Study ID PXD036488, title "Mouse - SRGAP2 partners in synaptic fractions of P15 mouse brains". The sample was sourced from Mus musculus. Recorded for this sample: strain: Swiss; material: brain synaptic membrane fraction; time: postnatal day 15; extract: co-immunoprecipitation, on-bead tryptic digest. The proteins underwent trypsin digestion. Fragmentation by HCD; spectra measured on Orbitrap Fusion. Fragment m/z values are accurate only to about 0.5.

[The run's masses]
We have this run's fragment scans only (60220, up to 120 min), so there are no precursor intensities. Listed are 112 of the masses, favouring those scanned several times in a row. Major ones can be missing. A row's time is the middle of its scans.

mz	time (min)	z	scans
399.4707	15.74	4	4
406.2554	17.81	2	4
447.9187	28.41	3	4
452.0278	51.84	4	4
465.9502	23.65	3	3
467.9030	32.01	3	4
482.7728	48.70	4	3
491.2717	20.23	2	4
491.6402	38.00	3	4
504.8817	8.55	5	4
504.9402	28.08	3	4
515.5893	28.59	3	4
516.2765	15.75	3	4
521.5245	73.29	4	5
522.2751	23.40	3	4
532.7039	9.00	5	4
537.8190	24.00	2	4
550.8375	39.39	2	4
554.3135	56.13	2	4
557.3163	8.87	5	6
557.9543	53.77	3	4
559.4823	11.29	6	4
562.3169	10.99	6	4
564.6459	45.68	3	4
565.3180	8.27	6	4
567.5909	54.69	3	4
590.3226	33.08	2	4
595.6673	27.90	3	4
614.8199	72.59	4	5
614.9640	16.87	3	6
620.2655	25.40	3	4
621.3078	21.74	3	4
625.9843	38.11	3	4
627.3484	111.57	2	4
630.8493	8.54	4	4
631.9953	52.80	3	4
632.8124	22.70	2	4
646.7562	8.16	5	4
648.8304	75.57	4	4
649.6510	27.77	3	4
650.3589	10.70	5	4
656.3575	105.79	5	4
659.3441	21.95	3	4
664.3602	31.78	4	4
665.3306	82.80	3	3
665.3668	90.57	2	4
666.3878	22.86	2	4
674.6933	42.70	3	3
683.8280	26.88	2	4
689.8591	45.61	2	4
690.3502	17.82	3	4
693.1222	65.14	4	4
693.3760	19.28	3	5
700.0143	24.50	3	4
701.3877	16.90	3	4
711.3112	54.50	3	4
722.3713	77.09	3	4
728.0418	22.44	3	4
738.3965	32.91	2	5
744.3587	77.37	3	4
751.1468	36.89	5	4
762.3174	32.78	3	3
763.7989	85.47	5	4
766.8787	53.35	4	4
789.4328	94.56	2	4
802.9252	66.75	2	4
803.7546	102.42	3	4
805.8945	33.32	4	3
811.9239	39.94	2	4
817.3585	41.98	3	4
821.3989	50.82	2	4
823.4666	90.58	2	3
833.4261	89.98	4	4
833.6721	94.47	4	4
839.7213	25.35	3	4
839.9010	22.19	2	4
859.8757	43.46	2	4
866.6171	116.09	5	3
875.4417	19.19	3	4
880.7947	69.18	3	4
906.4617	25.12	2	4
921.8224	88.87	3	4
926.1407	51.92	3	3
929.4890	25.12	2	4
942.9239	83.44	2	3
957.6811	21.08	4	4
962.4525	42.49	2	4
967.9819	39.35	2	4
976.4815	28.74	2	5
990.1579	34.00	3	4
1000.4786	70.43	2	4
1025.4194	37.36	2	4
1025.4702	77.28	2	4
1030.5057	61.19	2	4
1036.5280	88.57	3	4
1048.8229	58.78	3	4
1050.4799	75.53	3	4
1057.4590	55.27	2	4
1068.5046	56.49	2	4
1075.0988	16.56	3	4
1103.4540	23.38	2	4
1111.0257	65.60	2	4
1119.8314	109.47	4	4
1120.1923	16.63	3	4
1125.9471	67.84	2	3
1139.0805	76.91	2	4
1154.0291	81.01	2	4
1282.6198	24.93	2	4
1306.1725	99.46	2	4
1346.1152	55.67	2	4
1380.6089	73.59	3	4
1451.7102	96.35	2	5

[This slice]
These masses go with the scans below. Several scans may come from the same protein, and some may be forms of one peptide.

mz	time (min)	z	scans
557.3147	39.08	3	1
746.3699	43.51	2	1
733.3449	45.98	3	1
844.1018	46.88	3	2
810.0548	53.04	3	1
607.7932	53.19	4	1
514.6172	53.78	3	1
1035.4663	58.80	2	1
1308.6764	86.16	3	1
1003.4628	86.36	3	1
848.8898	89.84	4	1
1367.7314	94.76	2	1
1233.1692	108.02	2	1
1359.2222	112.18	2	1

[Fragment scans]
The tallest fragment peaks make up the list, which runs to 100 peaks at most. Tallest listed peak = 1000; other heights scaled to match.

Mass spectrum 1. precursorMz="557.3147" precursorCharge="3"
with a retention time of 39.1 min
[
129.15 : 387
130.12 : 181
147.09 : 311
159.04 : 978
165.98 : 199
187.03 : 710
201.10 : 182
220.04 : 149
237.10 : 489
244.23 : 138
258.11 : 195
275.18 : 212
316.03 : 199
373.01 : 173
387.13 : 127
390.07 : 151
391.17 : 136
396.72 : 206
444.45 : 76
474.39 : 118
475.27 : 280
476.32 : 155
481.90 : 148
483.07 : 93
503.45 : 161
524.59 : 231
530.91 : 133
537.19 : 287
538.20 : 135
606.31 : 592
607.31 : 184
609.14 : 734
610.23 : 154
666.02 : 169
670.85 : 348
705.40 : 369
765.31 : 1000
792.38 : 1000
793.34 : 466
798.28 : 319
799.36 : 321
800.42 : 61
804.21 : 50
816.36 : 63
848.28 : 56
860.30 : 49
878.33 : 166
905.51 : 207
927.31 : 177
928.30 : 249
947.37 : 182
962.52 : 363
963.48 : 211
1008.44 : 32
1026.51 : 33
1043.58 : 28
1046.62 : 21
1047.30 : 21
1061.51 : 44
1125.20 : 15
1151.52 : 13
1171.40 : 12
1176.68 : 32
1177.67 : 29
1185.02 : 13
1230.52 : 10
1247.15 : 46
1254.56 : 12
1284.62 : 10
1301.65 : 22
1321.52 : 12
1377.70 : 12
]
Putative peptide: VHGSIDVGLSVMSIKK
Estimated probability: 0.99
From: Oxysterol-binding protein-related protein 6 (Osbpl6, Q8BXR9)
Assignments: 129.15 y1-18, 147.09 y1, 220.04 b2-17, 237.10 b2, 258.11 y2-17, 275.18 y2, 396.72 y7(2+), 444.45 y8-18(2+), 474.39 b10-18(2+), 475.27 y4, 481.90 y9(2+), 524.59 y15(3+), 606.31 y5, 607.31 y5+i, 609.14 b6, 610.23 b6+i, 705.40 y6, 765.31 b8, 792.38 y7, 793.34 y7+i, 878.33 b9, 905.51 y8, 962.52 y9, 963.48 y9+i, 1043.58 y10-18, 1046.62 b11-18, 1061.51 y10, 1176.68 y11, 1177.67 y11+i, 1377.70 b14-18

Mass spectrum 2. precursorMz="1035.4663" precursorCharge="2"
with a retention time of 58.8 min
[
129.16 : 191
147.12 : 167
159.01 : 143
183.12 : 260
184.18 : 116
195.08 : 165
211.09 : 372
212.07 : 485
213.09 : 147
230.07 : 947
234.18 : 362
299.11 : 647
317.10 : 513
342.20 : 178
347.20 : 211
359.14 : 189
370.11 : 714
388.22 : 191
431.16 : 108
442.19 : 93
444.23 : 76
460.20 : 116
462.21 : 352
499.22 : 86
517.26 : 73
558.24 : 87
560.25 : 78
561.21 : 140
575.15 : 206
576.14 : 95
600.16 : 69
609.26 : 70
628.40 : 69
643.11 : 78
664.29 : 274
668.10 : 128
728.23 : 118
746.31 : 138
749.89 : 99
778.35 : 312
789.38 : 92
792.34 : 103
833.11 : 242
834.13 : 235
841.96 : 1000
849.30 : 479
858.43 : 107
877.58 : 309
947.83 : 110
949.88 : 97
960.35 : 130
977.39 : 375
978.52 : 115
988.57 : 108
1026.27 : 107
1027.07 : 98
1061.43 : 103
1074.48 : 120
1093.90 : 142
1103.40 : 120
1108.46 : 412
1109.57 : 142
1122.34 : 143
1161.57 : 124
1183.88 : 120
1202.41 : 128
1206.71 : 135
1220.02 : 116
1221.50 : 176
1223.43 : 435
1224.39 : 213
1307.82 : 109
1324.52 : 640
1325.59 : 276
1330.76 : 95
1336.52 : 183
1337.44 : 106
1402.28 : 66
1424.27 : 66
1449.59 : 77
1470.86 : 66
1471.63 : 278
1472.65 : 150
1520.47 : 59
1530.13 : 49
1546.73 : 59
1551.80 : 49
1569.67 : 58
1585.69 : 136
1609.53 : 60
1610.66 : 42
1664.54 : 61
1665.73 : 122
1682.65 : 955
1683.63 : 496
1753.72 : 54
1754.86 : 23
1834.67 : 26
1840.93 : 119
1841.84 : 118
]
Putative peptide: TQSAPNFTDMQANCVDISK
Estimated probability: 0.99
From: Oxysterol-binding protein-related protein 6 (Osbpl6, Q8BXR9)
Assignments: 147.12 y1, 212.07 b2-18, 230.07 b2, 234.18 y2, 299.11 b3-18, 317.10 b3, 347.20 y3, 370.11 b4-18, 388.22 b4, 444.23 y4-18, 462.21 y4, 561.21 y5, 664.29 y6, 728.23 b7-18, 746.31 b7, 778.35 y7, 841.96 y15(2+), 849.30 y8, 877.58 y16(2+), 960.35 y9-17, 977.39 y9, 978.52 y9+i, 1026.27 p-18(2+), 1108.46 y10, 1109.57 y10+i, 1221.50 b11, 1223.43 y11, 1224.39 y11+i, 1324.52 y12, 1325.59 y12+i, 1471.63 y13, 1472.65 y13+i, 1585.69 y14, 1665.73 y15-17, 1682.65 y15, 1683.63 y15+i, 1753.72 y16, 1754.86 y16+i

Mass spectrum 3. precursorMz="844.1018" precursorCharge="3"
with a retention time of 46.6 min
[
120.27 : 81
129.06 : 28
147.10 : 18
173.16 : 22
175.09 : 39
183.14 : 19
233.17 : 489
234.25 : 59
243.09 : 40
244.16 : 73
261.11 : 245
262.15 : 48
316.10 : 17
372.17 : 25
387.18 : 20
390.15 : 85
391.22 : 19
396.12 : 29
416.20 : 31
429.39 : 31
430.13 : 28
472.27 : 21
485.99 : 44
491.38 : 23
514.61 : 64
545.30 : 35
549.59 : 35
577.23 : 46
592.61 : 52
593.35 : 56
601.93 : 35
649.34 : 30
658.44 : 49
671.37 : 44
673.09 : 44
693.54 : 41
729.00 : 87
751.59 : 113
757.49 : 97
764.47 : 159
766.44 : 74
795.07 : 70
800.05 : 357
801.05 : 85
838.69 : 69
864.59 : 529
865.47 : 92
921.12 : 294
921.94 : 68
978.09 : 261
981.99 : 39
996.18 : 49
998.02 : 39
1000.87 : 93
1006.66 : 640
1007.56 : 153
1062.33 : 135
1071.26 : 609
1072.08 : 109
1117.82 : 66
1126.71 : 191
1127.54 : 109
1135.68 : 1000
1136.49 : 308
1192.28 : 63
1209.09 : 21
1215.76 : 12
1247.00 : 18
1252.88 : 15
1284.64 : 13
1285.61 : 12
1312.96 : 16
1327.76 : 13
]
Putative peptide: FLEEGNLEAAAAEKQRVEELQR
Estimated probability: 0.99
From: Oxysterol-binding protein-related protein 6 (Osbpl6, Q8BXR9)
Assignments: 120.27 immonium F, 175.09 y1, 233.17 a2, 243.09 b2-18, 261.11 b2, 372.17 b3-18, 387.18 y6(2+), 390.15 b3, 391.22 b3+i, 416.20 y3, 545.30 y4, 593.35 y9(2+), 693.54 y11(2+), 751.59 y20-18(3+), 757.49 y20(3+), 764.47 y13(2+), 800.05 y14(2+), 864.59 y15(2+), 921.12 y16(2+), 978.09 y17(2+), 1006.66 y18(2+), 1062.33 y19-18(2+), 1071.26 y19(2+), 1126.71 y20-18(2+), 1135.68 y20(2+), 1192.28 y21(2+)

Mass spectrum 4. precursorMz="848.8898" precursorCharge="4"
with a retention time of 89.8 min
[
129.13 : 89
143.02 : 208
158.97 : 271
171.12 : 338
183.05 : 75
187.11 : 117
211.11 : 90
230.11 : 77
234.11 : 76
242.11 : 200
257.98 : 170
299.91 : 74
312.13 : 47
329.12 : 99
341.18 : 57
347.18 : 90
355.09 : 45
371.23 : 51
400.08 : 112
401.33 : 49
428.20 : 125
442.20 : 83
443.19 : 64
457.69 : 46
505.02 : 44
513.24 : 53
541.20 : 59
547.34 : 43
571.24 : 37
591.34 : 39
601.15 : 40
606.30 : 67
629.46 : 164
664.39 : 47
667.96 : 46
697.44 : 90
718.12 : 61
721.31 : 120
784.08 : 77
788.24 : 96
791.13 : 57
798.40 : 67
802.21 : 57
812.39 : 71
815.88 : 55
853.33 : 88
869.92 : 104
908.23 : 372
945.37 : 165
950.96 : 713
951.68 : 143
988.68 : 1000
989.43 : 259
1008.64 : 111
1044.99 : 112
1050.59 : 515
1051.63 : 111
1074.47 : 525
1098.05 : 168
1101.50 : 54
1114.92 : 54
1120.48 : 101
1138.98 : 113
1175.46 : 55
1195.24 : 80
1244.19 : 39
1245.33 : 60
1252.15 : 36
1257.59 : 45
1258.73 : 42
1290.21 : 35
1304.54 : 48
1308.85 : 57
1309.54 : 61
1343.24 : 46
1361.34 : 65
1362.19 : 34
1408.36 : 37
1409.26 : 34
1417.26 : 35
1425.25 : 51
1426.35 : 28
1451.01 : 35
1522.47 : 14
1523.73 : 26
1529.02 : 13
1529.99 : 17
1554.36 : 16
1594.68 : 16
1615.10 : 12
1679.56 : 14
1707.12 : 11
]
Putative peptide: VAAWLQDSEEMDRCAEDLAHCQSNLVELSK isolated at M+2
Estimated probability: 0.90
Not ruled out: VAAWLQ(deam)DSEEMDRCAEDLAHCQSNLVELSK isolated at M+1, 0.05
Deamidation and a 13C precursor both add about 1 Da.
From: Oxysterol-binding protein-related protein 6 (Osbpl6, Q8BXR9)
Assignments (first sequence): 129.13 y1-18, 143.02 a2, 158.97 immonium W, 171.12 b2, 234.11 y2, 242.11 b3, 329.12 y3-18, 347.18 y3, 428.20 b4, 513.24 a5, 541.20 b5, 629.46 y11(2+), 721.31 y13(2+), 853.33 b15(2+) or b8-18, 869.92 y23(3+) or y16-18(2+), 908.23 y24(3+), 950.96 y25(3+), 988.68 y26(3+), 1008.64 y18(2+), 1050.59 y27(3+), 1074.47 y28(3+), 1098.05 y29(3+), 1101.50 a10, 1120.48 y10, 1257.59 y11, 1258.73 y11+i

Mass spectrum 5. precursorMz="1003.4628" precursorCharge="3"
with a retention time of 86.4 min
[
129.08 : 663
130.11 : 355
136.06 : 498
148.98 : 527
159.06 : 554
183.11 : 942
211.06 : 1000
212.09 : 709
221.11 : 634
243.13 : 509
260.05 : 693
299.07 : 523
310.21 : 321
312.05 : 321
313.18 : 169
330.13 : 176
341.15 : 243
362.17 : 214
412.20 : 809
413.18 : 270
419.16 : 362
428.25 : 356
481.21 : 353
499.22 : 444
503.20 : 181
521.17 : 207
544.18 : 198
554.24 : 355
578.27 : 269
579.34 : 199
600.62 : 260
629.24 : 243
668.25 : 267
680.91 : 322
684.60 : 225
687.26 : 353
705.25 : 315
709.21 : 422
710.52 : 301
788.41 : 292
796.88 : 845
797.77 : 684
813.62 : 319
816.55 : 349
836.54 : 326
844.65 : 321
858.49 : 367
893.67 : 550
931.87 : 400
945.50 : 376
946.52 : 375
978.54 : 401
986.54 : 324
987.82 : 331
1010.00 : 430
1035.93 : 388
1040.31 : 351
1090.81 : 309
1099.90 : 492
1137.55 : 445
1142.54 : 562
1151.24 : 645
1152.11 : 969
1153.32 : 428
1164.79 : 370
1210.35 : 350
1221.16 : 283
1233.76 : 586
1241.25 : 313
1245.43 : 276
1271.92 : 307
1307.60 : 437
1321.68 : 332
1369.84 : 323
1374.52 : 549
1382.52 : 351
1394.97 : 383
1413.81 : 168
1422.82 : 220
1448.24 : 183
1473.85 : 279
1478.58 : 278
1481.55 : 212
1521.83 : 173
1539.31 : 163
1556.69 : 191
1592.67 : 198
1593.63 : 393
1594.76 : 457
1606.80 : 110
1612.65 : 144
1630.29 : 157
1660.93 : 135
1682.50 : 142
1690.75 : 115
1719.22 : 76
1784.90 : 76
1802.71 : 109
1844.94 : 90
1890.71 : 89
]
Putative peptide: MQPNSFPWQSPLPCSNSLPATCTTGQSK isolated at M+1
Estimated probability: 0.90
From: Oxysterol-binding protein-related protein 6 (Osbpl6, Q8BXR9)
Assignments: 129.08 y1-18, 159.06 immonium W, 260.05 b2, 362.17 y3, 419.16 y4, 503.20 y5-17, 705.25 b6, 1142.54 b21(2+), 1152.11 y22(2+), 1307.60 y13, 1374.52 y26(2+), 1413.81 b12, 1594.76 y16, 1690.75 y17-17

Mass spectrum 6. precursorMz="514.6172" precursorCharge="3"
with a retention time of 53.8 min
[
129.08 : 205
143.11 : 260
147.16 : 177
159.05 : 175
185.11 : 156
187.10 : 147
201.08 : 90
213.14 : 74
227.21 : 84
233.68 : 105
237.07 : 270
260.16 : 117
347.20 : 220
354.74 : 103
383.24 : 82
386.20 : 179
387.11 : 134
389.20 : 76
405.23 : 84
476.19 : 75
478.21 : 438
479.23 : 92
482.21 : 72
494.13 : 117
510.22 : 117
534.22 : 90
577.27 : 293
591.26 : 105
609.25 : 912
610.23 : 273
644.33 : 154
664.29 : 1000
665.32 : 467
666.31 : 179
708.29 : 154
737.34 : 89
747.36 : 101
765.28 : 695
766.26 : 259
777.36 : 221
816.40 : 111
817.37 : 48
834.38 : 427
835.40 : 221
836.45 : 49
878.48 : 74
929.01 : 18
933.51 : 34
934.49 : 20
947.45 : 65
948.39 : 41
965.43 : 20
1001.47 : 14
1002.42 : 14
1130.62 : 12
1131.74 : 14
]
Compared with scan 1, the neutral mass is about 128.09 Da lighter. Shared peaks include that scan's b2, b6, b8, b9 and y1. Moved by the same mass: scan 1's y4 to 347.20 (y3 here), y5 to 478.21 (y4 here), y6 to 577.27 (y5 here), y7 to 664.29 (y6 here), y8 to 777.36 (y7 here).
Putative peptide: VHGSIDVGLSVMSIK
Estimated probability: 0.99
From: Oxysterol-binding protein-related protein 6 (Osbpl6, Q8BXR9)
Assignments: 129.08 y1-18, 147.16 y1, 237.07 b2, 260.16 y2, 347.20 y3, 354.74 b7(2+), 383.24 b8(2+), 389.20 y7(2+), 476.19 b5-18, 478.21 y4, 479.23 y4+i, 494.13 b5, 577.27 y5, 591.26 b6-18, 609.25 b6, 610.23 b6+i, 644.33 y13-18(2+), 664.29 y6, 665.32 y6+i, 708.29 b7, 747.36 b8-18, 765.28 b8, 766.26 b8+i, 777.36 y7, 816.40 y8-18, 834.38 y8, 835.40 y8+i, 878.48 b9, 933.51 y9, 934.49 y9+i, 947.45 b10-18, 948.39 b10-18+i, 965.43 b10

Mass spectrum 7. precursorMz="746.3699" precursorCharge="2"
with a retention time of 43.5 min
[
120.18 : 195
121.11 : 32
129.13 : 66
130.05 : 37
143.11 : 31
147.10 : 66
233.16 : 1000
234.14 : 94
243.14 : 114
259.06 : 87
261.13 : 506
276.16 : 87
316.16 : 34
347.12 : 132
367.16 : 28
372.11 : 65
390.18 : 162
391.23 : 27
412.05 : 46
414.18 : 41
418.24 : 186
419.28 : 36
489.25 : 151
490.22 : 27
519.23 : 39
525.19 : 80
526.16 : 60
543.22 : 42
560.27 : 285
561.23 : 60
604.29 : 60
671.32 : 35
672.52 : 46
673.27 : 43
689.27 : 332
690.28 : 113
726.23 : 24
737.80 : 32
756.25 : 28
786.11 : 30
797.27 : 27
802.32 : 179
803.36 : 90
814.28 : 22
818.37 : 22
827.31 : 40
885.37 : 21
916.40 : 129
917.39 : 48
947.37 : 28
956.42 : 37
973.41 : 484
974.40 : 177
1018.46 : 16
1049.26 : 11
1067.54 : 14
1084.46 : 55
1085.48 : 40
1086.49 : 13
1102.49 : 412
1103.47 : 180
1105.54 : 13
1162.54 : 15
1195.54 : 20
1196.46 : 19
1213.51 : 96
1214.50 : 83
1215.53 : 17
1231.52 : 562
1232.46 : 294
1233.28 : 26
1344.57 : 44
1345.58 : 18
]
Putative peptide: FLEEGNLEAAAAEK
Estimated probability: 0.99
From: Oxysterol-binding protein-related protein 6 (Osbpl6, Q8BXR9)
Assignments: 129.13 y1-18, 147.10 y1, 233.16 a2, 243.14 b2-18, 259.06 y2-17, 261.13 b2, 276.16 y2, 347.12 y3, 372.11 b3-18, 390.18 b3, 391.23 b3+i, 418.24 y4, 419.28 y4+i, 489.25 y5, 490.22 y5+i, 519.23 b4, 543.22 y6-17, 560.27 y6, 561.23 y6+i, 671.32 y7-18, 689.27 y7, 690.28 b6, 802.32 y8, 803.36 b7, 916.40 y9, 917.39 y9+i, 956.42 y10-17, 973.41 y10, 974.40 y10+i, 1084.46 y11-18, 1102.49 y11, 1103.47 y11+i, 1213.51 y12-18, 1231.52 y12, 1232.46 y12+i, 1344.57 y13, 1345.58 b13

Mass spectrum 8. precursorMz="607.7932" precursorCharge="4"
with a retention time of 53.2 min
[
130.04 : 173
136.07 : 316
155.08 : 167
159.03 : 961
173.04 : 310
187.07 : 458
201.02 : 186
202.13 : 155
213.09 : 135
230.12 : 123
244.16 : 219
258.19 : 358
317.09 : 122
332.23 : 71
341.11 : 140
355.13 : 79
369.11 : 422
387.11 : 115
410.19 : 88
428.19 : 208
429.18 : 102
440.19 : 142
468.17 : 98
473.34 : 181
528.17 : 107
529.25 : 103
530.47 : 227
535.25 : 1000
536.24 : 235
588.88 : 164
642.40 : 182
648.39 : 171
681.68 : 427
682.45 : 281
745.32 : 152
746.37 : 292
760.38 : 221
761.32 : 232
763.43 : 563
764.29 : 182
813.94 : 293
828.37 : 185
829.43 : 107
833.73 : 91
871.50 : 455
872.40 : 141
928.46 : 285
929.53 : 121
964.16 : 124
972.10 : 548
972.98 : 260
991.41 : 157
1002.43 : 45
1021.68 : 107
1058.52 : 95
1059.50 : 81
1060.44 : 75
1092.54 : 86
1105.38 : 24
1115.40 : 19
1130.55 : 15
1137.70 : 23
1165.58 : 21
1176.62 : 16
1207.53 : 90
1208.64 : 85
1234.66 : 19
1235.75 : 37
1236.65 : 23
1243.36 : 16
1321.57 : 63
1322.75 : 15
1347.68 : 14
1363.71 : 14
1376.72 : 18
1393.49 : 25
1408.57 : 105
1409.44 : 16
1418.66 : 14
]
Putative peptide: EAWVSNDTYWELRKDPGFSK
Estimated probability: 0.99
From: Oxysterol-binding protein-related protein 6 (Osbpl6, Q8BXR9)
Assignments: 130.04 y1-17, 136.07 immonium Y, 159.03 immonium W, 173.04 a2, 201.02 b2, 369.11 b3-18, 387.11 b3, 468.17 b4-18 or y8(2+), 535.25 y5, 536.24 y5+i, 588.88 y10(2+), 648.39 y16(3+), 681.68 y17(3+) or y11(2+), 760.38 y7-18, 763.43 y12(2+), 813.94 y13(2+), 871.50 y14(2+), 928.46 y15(2+), 972.10 y16(2+), 1021.68 y17(2+), 1105.38 y18-18(2+), 1176.62 y10

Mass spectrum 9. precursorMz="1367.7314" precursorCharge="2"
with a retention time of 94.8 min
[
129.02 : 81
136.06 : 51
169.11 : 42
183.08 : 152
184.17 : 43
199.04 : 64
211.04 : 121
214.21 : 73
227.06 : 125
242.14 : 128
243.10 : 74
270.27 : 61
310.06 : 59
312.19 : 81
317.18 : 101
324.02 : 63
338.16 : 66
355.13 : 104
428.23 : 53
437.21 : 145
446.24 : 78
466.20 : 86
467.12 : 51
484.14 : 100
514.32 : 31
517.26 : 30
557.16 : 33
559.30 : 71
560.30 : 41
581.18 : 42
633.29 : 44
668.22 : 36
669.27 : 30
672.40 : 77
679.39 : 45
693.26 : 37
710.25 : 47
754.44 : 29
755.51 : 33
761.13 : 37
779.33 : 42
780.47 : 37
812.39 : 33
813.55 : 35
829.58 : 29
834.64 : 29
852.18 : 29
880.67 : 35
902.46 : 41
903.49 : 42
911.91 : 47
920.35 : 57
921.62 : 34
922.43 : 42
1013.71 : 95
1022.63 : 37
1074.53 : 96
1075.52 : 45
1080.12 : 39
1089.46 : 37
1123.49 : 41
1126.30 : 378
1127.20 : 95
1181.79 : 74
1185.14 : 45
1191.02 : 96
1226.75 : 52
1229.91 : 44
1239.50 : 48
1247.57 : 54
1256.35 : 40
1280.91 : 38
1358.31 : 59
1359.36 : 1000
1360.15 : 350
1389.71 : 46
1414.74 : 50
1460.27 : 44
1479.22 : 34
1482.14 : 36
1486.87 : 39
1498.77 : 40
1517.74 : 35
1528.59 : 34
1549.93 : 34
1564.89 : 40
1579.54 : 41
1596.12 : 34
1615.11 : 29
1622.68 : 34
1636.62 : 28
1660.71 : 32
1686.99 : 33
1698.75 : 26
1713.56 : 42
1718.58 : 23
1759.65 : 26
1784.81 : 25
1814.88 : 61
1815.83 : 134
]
Putative peptide: QLLEPEPIPLSKEADSWEIIEGLK
Estimated probability: 0.99
From: Oxysterol-binding protein-related protein 6 (Osbpl6, Q8BXR9)
Assignments: 129.02 y1-18, 214.21 a2, 242.14 b2, 317.18 y3, 338.16 b3-17, 355.13 b3, 428.23 y4-18, 446.24 y4, 466.20 b4-18, 484.14 b4, 559.30 y5, 581.18 b5, 672.40 y6, 693.26 b6-17, 710.25 b6, 779.33 a7, 902.46 b8-18, 903.49 b8-17, 920.35 b8, 1074.53 y9, 1075.52 y9+i, 1126.30 y20(2+), 1191.02 y21(2+), 1389.71 y12, 1517.74 y13, 1660.71 b15, 1814.88 y16

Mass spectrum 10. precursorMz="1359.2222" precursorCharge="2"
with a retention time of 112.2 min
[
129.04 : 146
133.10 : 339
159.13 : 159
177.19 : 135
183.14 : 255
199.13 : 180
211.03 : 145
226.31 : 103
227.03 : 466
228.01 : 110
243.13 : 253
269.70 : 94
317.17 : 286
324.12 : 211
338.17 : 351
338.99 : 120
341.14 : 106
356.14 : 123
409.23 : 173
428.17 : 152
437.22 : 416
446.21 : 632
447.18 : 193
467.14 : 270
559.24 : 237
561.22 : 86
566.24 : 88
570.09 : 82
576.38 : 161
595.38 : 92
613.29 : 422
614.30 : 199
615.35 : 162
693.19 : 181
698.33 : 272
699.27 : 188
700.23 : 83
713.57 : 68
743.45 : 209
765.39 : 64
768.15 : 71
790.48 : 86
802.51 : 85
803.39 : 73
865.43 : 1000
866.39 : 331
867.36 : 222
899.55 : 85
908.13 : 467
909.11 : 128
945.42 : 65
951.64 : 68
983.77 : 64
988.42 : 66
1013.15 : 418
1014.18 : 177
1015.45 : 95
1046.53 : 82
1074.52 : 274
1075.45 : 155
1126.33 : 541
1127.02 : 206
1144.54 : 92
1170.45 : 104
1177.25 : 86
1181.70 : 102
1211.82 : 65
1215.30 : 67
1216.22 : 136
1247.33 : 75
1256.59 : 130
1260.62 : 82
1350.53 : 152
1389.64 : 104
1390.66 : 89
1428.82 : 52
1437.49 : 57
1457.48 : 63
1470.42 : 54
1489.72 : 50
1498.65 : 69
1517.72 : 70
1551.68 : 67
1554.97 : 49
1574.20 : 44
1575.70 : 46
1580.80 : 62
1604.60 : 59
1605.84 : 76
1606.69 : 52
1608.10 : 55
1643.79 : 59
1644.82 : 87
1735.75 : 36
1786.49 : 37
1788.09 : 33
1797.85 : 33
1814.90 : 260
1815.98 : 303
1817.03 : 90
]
Relative to scan 9, the neutral mass is about 17.02 Da lighter. Shared peaks include scan 9's y3, y4, y5, y9, y12, y13, y16 and y20(2+). Moved by the same mass: that scan's b3 to 338.17, b4 to 467.14, b6 to 693.19, b15 to 1643.79.
Putative peptide: (pyro)-QLLEPEPIPLSKEADSWEIIEGLK
Estimated probability: 0.99
From: Oxysterol-binding protein-related protein 6 (Osbpl6, Q8BXR9)
Assignments: 129.04 y1-18, 159.13 immonium W, 243.13 y2-17, 317.17 y3, 338.17 b3, 428.17 y4-18, 446.21 y4, 447.18 y4+i, 467.14 b4, 559.24 y5, 693.19 b6, 790.48 b7, 908.13 y16(2+), 1013.15 y18(2+), 1074.52 y9, 1075.45 y9+i, 1126.33 y20(2+), 1181.70 y21-18(2+), 1247.33 y22(2+), 1260.62 y11, 1389.64 y12, 1390.66 y12+i, 1517.72 y13, 1643.79 b15, 1797.85 y16-17, 1814.90 y16, 1815.98 y16+i

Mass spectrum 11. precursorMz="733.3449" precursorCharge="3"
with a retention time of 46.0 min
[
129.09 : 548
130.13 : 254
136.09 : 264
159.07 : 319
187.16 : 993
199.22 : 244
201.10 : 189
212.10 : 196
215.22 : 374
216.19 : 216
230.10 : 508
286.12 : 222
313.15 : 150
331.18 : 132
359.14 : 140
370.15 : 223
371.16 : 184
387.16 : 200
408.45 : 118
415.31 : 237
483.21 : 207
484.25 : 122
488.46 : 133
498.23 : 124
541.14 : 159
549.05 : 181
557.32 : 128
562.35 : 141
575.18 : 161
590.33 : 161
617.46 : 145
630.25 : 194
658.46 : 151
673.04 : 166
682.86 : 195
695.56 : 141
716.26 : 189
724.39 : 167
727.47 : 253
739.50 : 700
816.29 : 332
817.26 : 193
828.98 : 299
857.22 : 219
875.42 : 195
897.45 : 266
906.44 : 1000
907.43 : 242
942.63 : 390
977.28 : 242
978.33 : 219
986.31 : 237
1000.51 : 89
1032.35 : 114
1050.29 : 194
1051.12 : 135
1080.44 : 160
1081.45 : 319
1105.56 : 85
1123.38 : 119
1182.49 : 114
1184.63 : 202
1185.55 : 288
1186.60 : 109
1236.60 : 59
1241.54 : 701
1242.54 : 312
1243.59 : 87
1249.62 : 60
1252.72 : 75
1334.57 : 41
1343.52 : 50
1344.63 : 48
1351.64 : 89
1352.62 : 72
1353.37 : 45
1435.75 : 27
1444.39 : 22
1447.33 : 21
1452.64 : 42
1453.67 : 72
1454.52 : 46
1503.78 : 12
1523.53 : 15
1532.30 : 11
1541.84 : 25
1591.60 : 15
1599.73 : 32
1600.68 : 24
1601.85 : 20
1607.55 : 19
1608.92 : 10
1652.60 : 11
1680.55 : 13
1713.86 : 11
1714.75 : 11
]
Compared with scan 2, the neutral mass is about 128.09 Da heavier. Recurring here: scan 2's b2. Moved by the same mass: that scan's y4 to 590.33 (y5 here), y7 to 906.44 (y8 here), y8 to 977.28 (y9 here), y9 to 1105.56 (y10 here), y10 to 1236.60 (y11 here).
Putative peptide: TQSAPNFTDMQANCVDISKK
Estimated probability: 0.99
From: Oxysterol-binding protein-related protein 6 (Osbpl6, Q8BXR9)
Assignments: 129.09 y1-18, 159.07 b3(2+), 212.10 b2-18, 230.10 b2, 370.15 b4-18, 590.33 y5, 857.22 y15(2+), 906.44 y8, 907.43 y8+i, 977.28 y9, 1105.56 y10, 1236.60 y11, 1334.57 y12-17, 1351.64 y12, 1352.62 y12+i, 1435.75 y13-17, 1452.64 y13, 1599.73 y14, 1600.68 y14+i, 1713.86 y15, 1714.75 y15+i

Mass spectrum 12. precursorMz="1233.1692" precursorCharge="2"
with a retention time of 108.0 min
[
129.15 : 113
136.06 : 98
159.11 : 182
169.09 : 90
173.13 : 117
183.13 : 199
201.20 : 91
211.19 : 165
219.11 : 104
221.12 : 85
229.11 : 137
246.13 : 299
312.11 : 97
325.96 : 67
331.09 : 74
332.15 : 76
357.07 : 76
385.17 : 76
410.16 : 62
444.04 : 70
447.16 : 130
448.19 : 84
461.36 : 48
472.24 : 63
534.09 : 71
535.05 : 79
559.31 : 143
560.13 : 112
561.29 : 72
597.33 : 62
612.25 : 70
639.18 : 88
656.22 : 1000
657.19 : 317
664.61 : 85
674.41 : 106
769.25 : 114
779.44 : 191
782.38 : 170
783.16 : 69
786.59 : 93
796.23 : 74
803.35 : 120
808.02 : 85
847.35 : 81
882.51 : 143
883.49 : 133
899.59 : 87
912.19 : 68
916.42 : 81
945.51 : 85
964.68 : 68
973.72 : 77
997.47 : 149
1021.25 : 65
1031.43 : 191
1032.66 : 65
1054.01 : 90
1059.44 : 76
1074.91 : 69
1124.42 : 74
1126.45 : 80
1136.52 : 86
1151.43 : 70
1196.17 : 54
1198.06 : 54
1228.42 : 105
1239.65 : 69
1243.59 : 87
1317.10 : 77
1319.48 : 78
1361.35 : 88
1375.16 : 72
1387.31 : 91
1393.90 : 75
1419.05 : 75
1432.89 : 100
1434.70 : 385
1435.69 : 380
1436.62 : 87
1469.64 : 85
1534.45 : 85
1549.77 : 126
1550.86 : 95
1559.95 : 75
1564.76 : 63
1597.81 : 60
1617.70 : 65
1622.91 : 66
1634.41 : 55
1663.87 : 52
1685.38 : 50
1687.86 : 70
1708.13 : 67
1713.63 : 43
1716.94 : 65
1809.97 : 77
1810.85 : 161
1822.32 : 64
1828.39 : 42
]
Putative peptide: FAVELNELDPVLKDLLPPTDAR
Estimated probability: 0.99
From: Oxysterol-binding protein-related protein 6 (Osbpl6, Q8BXR9)
Assignments: 201.20 b2-18, 219.11 b2, 229.11 y2-17, 246.13 y2, 444.04 y4-18, 447.16 b4, 559.31 y5, 639.18 y6-17, 656.22 y6, 657.19 y6+i, 674.41 b6, 769.25 y7, 803.35 b7, 882.51 y8, 916.42 b8, 997.47 y9, 1031.43 b9, 1434.70 y13, 1435.69 y13+i, 1549.77 y14, 1550.86 y14+i, 1809.97 b16

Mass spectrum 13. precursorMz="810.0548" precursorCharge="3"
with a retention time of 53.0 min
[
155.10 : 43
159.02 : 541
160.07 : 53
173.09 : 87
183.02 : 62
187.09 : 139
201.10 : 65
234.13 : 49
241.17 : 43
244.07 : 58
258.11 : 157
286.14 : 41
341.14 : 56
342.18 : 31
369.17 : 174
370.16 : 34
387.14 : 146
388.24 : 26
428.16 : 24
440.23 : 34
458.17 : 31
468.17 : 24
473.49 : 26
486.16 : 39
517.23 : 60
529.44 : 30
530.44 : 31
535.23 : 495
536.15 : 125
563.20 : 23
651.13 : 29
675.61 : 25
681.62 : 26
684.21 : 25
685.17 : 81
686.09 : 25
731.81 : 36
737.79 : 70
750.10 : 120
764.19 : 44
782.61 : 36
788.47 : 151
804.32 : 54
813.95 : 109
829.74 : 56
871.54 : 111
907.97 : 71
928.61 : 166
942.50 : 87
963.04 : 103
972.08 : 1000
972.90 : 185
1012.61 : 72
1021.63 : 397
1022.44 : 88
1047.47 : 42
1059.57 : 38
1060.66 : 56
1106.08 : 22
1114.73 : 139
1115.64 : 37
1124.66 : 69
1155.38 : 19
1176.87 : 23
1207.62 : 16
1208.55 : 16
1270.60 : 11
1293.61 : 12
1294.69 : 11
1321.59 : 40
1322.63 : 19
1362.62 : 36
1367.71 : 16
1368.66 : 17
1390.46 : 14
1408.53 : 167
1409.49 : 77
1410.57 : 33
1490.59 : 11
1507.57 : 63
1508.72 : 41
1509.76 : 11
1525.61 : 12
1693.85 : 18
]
The same neutral mass as scan 8, in a different charge state and at about the same time. Recurring here: that scan's b2, b3, y5, y13(2+), y14(2+), y15(2+), y16(2+) and y17(2+).
Putative peptide: EAWVSNDTYWELRKDPGFSK
Estimated probability: 0.99
From: Oxysterol-binding protein-related protein 6 (Osbpl6, Q8BXR9)
Assignments: 159.02 immonium W, 173.09 a2, 183.02 b2-18, 201.10 b2, 234.13 y2, 369.17 b3-18, 370.16 b3-18+i, 387.14 b3, 388.24 b3+i, 486.16 b4, 517.23 y5-18, 535.23 y5, 536.15 y5+i, 813.95 y13(2+), 871.54 y14(2+), 928.61 y15(2+), 963.04 y16-18(2+), 972.08 y16(2+), 1012.61 y17-18(2+), 1021.63 y17(2+), 1047.47 y9, 1114.73 y18(2+), 1362.62 y11

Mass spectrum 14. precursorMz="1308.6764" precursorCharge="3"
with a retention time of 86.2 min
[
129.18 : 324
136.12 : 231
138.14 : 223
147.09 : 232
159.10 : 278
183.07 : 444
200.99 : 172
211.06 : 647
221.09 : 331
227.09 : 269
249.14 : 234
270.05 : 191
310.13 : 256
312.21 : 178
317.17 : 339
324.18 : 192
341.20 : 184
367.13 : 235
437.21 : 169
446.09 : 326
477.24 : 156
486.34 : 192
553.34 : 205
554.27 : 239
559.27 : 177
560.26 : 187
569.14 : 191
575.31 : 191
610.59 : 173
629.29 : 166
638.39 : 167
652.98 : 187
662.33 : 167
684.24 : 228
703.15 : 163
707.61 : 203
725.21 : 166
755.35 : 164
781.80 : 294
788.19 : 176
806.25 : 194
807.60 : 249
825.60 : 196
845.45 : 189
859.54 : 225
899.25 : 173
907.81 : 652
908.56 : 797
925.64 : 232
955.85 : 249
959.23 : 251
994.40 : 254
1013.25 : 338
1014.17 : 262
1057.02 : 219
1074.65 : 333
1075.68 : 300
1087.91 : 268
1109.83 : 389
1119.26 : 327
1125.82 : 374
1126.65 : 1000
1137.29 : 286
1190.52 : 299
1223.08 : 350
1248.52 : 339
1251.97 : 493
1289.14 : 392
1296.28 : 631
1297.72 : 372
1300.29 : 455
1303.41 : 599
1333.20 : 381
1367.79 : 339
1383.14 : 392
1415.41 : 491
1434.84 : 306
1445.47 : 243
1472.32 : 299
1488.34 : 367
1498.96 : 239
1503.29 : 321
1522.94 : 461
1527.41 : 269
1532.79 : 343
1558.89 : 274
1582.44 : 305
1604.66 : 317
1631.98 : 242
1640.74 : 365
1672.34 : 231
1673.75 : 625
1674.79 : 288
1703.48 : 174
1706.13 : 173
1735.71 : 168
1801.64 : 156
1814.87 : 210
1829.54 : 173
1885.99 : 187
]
Compared with scan 9, this peptide measures about 1189.56 Da heavier. Recurring here: scan 9's y3, y4, y5, y9, y16 and y20(2+). Shifted by that mass: scan 9's b4 to 1673.75 (b16 here).
Putative peptide: TASSSTEPSVSRQLLEPEPIPLSKEADSWEIIEGLK
Estimated probability: 0.90
From: Oxysterol-binding protein-related protein 6 (Osbpl6, Q8BXR9)
Assignments: 129.18 y1-18, 147.09 y1, 159.10 immonium W, 317.17 y3, 446.09 y4, 559.27 y5, 859.54 y15(2+), 1013.25 y18(2+), 1074.65 y9, 1087.91 y29(3+), 1125.82 y20(2+), 1190.52 b12 or y21(2+), 1367.79 y24(2+), 1582.44 y28(2+), 1604.66 y14, 1673.75 b16, 1674.79 b16+i, 1814.87 y16

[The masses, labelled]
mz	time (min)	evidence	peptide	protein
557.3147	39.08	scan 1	VHGSIDVGLSVMSIKK	Osbpl6
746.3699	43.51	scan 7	FLEEGNLEAAAAEK	Osbpl6
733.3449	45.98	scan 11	TQSAPNFTDMQANCVDISKK	Osbpl6
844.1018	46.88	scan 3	FLEEGNLEAAAAEKQRVEELQR	Osbpl6
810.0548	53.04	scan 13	EAWVSNDTYWELRKDPGFSK	Osbpl6
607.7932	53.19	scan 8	EAWVSNDTYWELRKDPGFSK	Osbpl6
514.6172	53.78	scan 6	VHGSIDVGLSVMSIK	Osbpl6
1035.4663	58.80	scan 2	TQSAPNFTDMQANCVDISK	Osbpl6
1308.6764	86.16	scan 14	TASSSTEPSVSRQLLEPEPIPLSKEADSWEIIEGLK	Osbpl6
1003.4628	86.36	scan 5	MQPNSFPWQSPLPCSNSLPATCTTGQSK isolated at M+1	Osbpl6
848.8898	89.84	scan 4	VAAWLQDSEEMDRCAEDLAHCQSNLVELSK isolated at M+2	Osbpl6
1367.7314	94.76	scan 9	QLLEPEPIPLSKEADSWEIIEGLK	Osbpl6
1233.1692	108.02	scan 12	FAVELNELDPVLKDLLPPTDAR	Osbpl6
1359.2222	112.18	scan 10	(pyro)-QLLEPEPIPLSKEADSWEIIEGLK	Osbpl6

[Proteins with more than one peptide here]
- Scans 1, 2, 3, 4, 5, 6, 7, 8, 9, 10, 11, 12, 13 and 14: 12 peptides of Oxysterol-binding protein-related protein 6 (Osbpl6, Q8BXR9). These scans cover residues 42-77, 130-145, 220-277, 288-307, 856-877, 884-905 and 933-952 of its 959 residues.